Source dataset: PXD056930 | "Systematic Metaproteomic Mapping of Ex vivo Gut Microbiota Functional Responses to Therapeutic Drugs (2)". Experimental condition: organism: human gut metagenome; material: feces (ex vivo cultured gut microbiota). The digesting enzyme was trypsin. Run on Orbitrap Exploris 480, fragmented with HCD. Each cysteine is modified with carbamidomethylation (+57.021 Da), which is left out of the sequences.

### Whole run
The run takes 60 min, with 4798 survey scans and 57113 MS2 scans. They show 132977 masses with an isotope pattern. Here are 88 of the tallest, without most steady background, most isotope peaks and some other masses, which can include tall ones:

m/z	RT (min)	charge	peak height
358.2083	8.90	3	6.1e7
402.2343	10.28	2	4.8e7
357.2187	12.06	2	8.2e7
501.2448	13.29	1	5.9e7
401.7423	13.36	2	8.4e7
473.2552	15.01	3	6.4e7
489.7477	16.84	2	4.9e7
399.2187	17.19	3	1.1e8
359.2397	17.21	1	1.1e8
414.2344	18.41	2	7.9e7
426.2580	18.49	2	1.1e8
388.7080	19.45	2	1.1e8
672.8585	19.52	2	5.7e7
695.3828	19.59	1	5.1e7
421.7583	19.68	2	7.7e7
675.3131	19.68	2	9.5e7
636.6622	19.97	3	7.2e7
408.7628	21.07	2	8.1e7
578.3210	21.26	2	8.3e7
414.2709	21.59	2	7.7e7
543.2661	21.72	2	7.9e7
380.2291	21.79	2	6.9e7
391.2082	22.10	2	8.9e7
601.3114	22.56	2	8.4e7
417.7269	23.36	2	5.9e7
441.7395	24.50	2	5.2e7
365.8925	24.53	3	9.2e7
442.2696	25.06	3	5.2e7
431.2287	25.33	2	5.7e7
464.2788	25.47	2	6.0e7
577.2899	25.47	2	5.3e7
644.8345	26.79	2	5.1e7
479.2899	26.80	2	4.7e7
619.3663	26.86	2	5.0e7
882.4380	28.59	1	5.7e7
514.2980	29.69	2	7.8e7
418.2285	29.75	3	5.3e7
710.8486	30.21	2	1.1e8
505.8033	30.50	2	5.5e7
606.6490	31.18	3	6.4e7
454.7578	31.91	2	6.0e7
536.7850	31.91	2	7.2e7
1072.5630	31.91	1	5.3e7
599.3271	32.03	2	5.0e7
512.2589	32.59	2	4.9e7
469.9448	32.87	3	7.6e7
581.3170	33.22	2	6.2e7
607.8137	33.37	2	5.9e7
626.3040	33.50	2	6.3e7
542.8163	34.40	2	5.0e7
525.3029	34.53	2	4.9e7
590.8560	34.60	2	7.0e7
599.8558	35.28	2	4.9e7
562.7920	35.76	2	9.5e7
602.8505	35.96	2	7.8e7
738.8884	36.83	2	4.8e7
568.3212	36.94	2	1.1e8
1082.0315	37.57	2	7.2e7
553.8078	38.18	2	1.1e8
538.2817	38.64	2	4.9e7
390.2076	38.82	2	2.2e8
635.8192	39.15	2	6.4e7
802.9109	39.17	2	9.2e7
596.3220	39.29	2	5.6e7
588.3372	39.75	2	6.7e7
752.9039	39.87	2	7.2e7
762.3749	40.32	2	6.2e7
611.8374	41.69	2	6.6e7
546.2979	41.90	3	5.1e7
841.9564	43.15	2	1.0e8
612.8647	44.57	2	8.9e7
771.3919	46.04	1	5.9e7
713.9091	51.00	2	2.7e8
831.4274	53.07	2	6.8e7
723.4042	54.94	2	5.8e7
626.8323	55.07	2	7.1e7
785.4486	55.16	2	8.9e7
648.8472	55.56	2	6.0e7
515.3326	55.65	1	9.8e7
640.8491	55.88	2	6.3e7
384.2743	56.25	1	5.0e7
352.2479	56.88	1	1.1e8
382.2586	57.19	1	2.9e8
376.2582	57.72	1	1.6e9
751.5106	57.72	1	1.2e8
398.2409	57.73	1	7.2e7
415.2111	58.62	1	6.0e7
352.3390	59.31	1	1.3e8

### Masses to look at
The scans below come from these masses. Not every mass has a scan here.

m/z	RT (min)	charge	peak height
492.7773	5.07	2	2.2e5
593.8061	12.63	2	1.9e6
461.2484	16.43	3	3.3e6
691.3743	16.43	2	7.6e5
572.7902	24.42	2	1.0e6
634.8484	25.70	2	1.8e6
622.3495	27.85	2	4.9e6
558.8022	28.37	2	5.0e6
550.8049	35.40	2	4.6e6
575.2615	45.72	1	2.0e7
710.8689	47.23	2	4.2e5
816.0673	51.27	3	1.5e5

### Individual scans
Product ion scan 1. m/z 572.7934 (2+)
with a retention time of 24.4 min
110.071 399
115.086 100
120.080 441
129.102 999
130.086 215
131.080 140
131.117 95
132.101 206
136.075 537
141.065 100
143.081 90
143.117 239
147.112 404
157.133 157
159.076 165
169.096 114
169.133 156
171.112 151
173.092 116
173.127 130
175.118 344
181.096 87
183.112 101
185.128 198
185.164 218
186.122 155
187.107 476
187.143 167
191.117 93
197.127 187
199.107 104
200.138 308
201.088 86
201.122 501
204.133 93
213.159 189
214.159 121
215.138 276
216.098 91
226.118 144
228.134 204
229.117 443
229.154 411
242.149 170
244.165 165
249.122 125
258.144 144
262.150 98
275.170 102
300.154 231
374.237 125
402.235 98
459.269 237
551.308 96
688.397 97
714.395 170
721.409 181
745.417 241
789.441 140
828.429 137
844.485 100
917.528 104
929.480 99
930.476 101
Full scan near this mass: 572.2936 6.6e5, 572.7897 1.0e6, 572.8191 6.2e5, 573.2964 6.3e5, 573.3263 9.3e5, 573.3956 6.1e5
Sequences that fit:
#1 GTGTGGPGWNIK [0.85]
Peaks accounted for: 147.112 -> y1+, 374.237 -> y3+, 714.395 -> y6+, 828.429 -> y8+, 929.480 -> y9+, 159.076 -> b2+, 216.098 -> b3+, 129.102 -> y1-H2O+, 130.086 -> y1-NH3+, 141.065 -> b2-H2O+, 131.080 -> a2+, 930.476 -> y9+ iso1

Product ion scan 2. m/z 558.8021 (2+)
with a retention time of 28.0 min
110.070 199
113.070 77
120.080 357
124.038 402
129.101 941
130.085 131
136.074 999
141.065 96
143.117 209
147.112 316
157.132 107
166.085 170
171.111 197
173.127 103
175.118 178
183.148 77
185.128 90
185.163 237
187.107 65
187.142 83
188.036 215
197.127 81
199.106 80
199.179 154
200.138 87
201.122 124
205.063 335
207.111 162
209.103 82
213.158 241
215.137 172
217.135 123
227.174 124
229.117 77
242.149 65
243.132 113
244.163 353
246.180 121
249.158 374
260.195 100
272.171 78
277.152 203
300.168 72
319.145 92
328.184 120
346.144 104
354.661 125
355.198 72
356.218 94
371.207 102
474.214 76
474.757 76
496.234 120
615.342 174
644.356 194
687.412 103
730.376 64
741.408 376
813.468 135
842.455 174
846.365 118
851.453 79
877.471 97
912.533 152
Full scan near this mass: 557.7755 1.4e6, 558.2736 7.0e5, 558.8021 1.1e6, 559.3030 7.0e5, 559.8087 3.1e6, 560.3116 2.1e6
Sequences that fit:
#1 GM(ox)VDIVIEPK [0.90]
Peaks accounted for: 147.112 -> y1+, 244.163 -> y2+, 813.468 -> y7+, 912.533 -> y8+, 205.063 -> b2+, 129.101 -> y1-H2O+, 130.085 -> y1-NH3+, 355.198 -> y3-H2O+, 141.065 -> b2-CH4SO+

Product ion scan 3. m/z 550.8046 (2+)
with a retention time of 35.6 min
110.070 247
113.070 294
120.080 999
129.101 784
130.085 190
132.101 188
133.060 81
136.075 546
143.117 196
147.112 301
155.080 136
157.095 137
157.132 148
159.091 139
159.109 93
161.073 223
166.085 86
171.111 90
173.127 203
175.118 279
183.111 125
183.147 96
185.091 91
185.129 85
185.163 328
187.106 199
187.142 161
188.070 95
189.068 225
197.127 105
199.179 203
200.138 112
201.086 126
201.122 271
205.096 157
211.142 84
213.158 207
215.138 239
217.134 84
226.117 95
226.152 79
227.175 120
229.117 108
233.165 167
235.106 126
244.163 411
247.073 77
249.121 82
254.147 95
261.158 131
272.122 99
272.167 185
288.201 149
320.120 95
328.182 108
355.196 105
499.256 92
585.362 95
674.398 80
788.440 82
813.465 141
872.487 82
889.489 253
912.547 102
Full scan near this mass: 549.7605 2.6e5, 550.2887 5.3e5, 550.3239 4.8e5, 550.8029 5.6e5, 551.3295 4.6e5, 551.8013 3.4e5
Compared with scan 2, the neutral mass is about 15.99 Da lighter. The peaks in common include scan 2's y1+, y2+ and y7+. Shifted by that mass: scan 2's b2+ to 189.068.
Sequences that fit:
#1 GMVDIVIEPK [0.99]
Peaks accounted for: 147.112 -> y1+, 244.163 -> y2+, 585.362 -> y5+, 813.465 -> y7+, 189.068 -> b2+, 129.101 -> y1-H2O+, 130.085 -> y1-NH3+, 226.152 -> y2-H2O+, 355.196 -> y3-H2O+, 161.073 -> a2+

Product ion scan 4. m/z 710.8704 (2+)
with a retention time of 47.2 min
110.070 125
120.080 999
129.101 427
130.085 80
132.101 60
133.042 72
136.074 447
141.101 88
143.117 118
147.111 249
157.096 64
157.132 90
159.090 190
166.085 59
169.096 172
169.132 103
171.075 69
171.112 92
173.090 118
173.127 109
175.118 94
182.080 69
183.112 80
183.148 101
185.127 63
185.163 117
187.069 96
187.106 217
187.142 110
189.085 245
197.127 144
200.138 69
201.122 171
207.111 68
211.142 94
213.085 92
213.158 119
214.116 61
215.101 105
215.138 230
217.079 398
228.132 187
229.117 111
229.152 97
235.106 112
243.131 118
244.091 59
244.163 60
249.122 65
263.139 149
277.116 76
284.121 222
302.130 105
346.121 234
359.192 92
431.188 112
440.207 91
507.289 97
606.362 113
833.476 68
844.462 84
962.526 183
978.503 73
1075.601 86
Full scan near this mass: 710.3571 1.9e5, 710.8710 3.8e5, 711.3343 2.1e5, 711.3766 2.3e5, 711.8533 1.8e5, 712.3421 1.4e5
Sequences that fit:
#1 SEEIENIVNFVK [0.99]
Peaks accounted for: 147.111 -> y1+, 507.289 -> y4+, 606.362 -> y5+, 833.476 -> y7+, 962.526 -> y8+, 1075.601 -> y9+, 217.079 -> b2+, 346.121 -> b3+, 129.101 -> y1-H2O+, 130.085 -> y1-NH3+, 229.152 -> y2-NH3+, 189.085 -> a2+, 120.080 -> F immonium

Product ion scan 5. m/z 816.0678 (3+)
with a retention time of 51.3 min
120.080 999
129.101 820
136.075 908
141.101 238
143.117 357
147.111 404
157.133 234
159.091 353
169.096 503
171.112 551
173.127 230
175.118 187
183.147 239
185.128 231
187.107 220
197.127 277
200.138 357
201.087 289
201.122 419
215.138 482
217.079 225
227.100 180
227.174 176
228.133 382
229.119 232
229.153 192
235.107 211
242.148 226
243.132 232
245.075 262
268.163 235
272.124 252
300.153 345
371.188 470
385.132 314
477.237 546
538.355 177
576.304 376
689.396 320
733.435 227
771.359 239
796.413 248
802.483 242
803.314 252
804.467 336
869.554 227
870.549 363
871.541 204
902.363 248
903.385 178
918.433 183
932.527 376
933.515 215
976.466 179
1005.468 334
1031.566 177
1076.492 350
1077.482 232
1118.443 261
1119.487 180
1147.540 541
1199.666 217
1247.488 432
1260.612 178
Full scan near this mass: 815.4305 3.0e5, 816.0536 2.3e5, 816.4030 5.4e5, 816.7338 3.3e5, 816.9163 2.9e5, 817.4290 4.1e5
Sequences that fit:
#1 AHGYVCDVTDEPAVQAMVATIAK [0.90]
Peaks accounted for: 147.111 -> y1+, 733.435 -> y7+, 804.467 -> y8+, 932.527 -> y9+, 1199.666 -> y12+, 803.314 -> b7+, 1118.443 -> b10+, 1247.488 -> b11+, 129.101 -> y1-H2O+, 200.138 -> y2-H2O+, 201.122 -> y2-NH3+, 136.075 -> Y immonium

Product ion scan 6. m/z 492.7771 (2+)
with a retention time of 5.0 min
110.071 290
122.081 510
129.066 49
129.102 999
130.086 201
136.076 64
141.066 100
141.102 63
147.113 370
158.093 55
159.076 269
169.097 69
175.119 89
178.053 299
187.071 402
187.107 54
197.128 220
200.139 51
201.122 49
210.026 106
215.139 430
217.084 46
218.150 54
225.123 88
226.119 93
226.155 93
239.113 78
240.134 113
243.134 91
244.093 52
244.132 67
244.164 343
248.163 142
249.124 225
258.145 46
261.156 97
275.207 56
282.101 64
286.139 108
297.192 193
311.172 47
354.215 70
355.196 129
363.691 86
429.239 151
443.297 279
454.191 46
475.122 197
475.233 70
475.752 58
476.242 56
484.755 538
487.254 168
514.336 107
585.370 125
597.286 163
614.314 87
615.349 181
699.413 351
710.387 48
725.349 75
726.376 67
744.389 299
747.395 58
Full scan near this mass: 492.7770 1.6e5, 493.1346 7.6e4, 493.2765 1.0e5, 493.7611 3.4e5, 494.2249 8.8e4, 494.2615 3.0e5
Sequences that fit:
#1 DAVNAAPAKK [0.99]
Peaks accounted for: 147.113 -> y1+, 275.207 -> y2+, 443.297 -> y4+, 514.336 -> y5+, 585.370 -> y6+, 699.413 -> y7+, 187.071 -> b2+, 286.139 -> b3+, 129.102 -> y1-H2O+, 130.086 -> y1-NH3+, 454.191 -> b5-NH3+, 159.076 -> a2+, 258.145 -> a3+, 240.134 -> internal AAP, 297.192 -> internal PAK, 311.172 -> internal AAPA

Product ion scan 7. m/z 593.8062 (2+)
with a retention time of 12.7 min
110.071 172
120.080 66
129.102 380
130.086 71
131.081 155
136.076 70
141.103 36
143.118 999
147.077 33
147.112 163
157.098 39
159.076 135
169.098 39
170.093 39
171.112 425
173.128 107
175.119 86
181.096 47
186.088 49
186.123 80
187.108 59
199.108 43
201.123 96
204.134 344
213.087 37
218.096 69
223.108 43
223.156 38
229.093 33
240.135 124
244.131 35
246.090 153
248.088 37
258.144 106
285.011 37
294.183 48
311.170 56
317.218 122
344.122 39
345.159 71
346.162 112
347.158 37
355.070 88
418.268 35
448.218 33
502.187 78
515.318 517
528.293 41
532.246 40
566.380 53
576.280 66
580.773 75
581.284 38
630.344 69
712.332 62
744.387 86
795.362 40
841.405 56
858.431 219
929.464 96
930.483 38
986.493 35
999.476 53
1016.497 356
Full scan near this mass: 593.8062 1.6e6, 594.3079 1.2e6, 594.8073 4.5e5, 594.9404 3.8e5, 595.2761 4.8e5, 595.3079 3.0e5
Sequences that fit:
#1 AVSANNDPTIGK [0.99]
Peaks accounted for: 147.112 -> y1+, 204.134 -> y2+, 317.218 -> y3+, 418.268 -> y4+, 515.318 -> y5+, 630.344 -> y6+, 744.387 -> y7+, 858.431 -> y8+, 929.464 -> y9+, 1016.497 -> y10+, 171.112 -> b2+, 258.144 -> b3+, 129.102 -> y1-H2O+, 130.086 -> y1-NH3+, 186.123 -> y2-H2O+, 187.108 -> y2-NH3+, 841.405 -> y8-NH3+, 999.476 -> y10-NH3+, 240.135 -> b3-H2O+, 311.170 -> b4-H2O+, 143.118 -> a2+, 131.081 -> internal SA-CO, 159.076 -> internal SA, 181.096 -> internal PT-H2O, 186.088 -> internal AN, 199.108 -> internal PT, 213.087 -> internal DP, 229.093 -> internal NN, 344.122 -> internal NND

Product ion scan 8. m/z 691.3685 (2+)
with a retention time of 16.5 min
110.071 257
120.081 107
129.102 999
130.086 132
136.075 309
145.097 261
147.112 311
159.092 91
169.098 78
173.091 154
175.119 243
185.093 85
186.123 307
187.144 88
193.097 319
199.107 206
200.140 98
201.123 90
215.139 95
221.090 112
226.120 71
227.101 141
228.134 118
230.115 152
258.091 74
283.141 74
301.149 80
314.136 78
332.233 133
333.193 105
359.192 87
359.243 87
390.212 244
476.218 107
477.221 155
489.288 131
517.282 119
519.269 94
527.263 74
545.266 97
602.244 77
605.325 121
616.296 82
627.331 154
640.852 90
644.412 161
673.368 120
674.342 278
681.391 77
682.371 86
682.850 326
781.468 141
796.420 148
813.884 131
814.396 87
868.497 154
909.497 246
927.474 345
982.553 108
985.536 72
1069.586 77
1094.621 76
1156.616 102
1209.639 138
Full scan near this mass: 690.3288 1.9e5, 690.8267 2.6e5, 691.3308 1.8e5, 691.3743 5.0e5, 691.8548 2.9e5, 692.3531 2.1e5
Sequences that fit:
#1 TADGKLDSYVGKK [0.99]
Peaks accounted for: 147.112 -> y1+, 332.233 -> y3+, 681.391 -> y6+, 796.420 -> y7+, 909.497 -> y8+, 1094.621 -> y10+, 1209.639 -> y11+, 605.325 -> y11++, 640.852 -> y12++, 173.091 -> b2+, 476.218 -> b9++, 129.102 -> y1-H2O+, 130.086 -> y1-NH3+, 545.266 -> b11-H2O++, 145.097 -> a2+, 682.371 -> prec-H2O++, 682.850 -> prec-NH3++, 301.149 -> internal DGK, 136.075 -> Y immonium

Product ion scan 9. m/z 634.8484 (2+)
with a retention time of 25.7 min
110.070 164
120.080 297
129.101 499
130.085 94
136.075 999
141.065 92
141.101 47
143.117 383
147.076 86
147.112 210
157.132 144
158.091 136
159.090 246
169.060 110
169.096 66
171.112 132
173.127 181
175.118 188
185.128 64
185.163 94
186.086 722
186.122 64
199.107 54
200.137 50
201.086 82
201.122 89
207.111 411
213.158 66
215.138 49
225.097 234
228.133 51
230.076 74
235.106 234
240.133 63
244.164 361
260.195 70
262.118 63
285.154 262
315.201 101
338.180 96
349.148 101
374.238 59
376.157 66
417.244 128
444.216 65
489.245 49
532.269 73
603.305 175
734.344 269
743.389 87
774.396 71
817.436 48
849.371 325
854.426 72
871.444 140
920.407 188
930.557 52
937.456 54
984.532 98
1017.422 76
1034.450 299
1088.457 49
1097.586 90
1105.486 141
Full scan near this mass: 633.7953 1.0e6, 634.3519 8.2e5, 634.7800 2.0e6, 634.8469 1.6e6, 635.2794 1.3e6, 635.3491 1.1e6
Sequences that fit:
#1 ANVIQAEAEVPK [0.99]
Peaks accounted for: 147.112 -> y1+, 244.164 -> y2+, 743.389 -> y7+, 871.444 -> y8+, 984.532 -> y9+, 186.086 -> b2+, 285.154 -> b3+, 129.101 -> y1-H2O+, 130.085 -> y1-NH3+, 854.426 -> y8-NH3+, 169.060 -> b2-NH3+, 158.091 -> a2+
Likely interfering peptide: YANADMADLER, charge 2, m/z 634.78; its peaks: 175.118 -> y1+, 235.106 -> b2+, 349.148 -> b3+, 417.244 -> y3+, 532.269 -> y4+, 603.305 -> y5+, 734.344 -> y6+, 849.371 -> y7+, 920.407 -> y8+, 1034.450 -> y9+, 1105.486 -> y10+

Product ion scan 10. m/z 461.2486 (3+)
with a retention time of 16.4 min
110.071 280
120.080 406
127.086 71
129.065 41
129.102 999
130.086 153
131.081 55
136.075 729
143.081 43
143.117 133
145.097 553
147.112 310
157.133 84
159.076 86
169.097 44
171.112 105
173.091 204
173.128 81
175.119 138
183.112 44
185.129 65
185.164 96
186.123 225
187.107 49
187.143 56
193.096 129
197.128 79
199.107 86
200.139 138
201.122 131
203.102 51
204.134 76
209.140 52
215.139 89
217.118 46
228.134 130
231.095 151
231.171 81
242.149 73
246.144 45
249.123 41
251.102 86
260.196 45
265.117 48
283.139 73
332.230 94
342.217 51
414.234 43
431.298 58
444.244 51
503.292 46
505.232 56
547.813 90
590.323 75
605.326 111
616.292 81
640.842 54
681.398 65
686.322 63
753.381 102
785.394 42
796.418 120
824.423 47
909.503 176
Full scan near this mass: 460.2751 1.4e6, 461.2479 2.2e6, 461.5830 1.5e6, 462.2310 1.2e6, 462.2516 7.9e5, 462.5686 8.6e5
The same neutral mass as scan 8, in a different charge state and at about the same time. Recurring here: scan 8's b2+, y1+, y3+, y6+, y7+, y8+, y11++ and y12++.
Sequences that fit:
#1 TADGKLDSYVGKK [0.98]
Peaks accounted for: 147.112 -> y1+, 332.230 -> y3+, 431.298 -> y4+, 681.398 -> y6+, 796.418 -> y7+, 909.503 -> y8+, 547.813 -> y10++, 605.326 -> y11++, 640.842 -> y12++, 173.091 -> b2+, 129.102 -> y1-H2O+, 130.086 -> y1-NH3+, 145.097 -> a2+, 414.234 -> internal DGKL, 444.244 -> internal KLDS, 136.075 -> Y immonium

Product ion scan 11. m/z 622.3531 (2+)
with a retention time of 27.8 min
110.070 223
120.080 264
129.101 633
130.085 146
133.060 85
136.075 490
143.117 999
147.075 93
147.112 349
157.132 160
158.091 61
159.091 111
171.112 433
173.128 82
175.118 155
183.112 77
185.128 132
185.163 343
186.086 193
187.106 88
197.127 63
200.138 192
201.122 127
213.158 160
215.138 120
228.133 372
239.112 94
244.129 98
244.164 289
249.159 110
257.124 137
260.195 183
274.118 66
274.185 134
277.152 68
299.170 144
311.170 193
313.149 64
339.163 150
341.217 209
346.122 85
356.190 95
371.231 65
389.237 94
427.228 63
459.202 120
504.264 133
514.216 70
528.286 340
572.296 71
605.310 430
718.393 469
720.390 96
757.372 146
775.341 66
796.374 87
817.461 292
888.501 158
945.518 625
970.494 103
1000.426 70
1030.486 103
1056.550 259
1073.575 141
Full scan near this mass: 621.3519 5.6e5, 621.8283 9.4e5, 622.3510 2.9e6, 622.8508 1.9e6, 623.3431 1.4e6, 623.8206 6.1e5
Sequences that fit:
#1 AVQGAVLTDEIK [0.90]
Peaks accounted for: 147.112 -> y1+, 260.195 -> y2+, 389.237 -> y3+, 504.264 -> y4+, 605.310 -> y5+, 718.393 -> y6+, 817.461 -> y7+, 888.501 -> y8+, 945.518 -> y9+, 1073.575 -> y10+, 171.112 -> b2+, 299.170 -> b3+, 356.190 -> b4+, 427.228 -> b5+, 129.101 -> y1-H2O+, 130.085 -> y1-NH3+, 1056.550 -> y10-NH3+, 528.286 -> y10-H2O++, 339.163 -> b4-NH3+, 143.117 -> a2+, 158.091 -> internal QG-CO, 185.163 -> internal VL-CO, 186.086 -> internal QG, 197.127 -> internal LT-H2O, 200.138 -> internal VQ-CO, 213.158 -> internal VL, 215.138 -> internal LT, 228.133 -> internal VQ, 257.124 -> internal QGA, 341.217 -> internal GAVL, 346.122 -> internal TDE, 459.202 -> internal LTDE

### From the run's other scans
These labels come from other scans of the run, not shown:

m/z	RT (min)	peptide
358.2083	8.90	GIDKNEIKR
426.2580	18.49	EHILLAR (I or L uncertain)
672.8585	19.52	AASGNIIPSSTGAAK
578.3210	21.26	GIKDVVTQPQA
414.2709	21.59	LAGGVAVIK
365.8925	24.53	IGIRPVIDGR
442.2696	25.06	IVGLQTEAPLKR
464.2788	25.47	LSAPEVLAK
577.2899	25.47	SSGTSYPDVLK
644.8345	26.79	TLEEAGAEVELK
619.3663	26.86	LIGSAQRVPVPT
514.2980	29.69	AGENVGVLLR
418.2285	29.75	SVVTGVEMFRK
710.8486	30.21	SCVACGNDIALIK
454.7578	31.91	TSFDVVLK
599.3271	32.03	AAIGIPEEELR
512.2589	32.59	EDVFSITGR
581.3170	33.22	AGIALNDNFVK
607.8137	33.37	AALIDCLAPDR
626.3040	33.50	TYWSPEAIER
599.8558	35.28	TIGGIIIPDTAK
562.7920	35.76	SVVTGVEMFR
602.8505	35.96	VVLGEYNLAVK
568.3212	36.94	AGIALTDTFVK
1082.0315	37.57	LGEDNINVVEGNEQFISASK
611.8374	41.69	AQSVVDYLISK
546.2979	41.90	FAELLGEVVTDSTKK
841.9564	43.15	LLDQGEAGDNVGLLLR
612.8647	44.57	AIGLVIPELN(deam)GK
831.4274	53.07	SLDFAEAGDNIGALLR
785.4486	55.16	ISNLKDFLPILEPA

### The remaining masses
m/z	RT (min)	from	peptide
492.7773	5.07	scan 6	DAVNAAPAKK
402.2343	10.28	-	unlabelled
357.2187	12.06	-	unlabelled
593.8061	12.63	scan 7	AVSANNDPTIGK
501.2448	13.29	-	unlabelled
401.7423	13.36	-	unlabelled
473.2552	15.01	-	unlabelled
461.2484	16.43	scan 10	TADGKLDSYVGKK
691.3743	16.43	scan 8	TADGKLDSYVGKK
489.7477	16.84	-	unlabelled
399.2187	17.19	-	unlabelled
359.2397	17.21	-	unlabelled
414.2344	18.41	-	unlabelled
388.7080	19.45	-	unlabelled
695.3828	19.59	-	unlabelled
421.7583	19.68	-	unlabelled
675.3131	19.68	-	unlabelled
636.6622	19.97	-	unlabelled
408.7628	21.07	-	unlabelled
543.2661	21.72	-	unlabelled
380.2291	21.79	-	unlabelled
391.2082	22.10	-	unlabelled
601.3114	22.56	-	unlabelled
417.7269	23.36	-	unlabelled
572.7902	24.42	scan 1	GTGTGGPGWNIK
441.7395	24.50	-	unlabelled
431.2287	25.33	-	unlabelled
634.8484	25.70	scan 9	ANVIQAEAEVPK
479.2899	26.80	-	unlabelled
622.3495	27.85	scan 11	AVQGAVLTDEIK
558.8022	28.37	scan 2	GM(ox)VDIVIEPK
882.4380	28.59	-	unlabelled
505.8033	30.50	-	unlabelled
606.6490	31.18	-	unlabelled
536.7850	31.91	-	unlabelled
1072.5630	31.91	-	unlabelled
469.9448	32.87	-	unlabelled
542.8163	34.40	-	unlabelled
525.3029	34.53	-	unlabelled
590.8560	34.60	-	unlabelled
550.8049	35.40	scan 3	GMVDIVIEPK
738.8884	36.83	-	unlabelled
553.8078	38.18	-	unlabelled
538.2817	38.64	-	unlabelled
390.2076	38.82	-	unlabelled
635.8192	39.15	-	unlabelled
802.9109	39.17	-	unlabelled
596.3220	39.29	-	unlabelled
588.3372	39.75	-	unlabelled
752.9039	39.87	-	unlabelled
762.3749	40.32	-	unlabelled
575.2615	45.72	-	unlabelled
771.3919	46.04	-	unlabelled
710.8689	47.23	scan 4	SEEIENIVNFVK
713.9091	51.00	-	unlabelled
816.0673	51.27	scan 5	AHGYVCDVTDEPAVQAMVATIAK
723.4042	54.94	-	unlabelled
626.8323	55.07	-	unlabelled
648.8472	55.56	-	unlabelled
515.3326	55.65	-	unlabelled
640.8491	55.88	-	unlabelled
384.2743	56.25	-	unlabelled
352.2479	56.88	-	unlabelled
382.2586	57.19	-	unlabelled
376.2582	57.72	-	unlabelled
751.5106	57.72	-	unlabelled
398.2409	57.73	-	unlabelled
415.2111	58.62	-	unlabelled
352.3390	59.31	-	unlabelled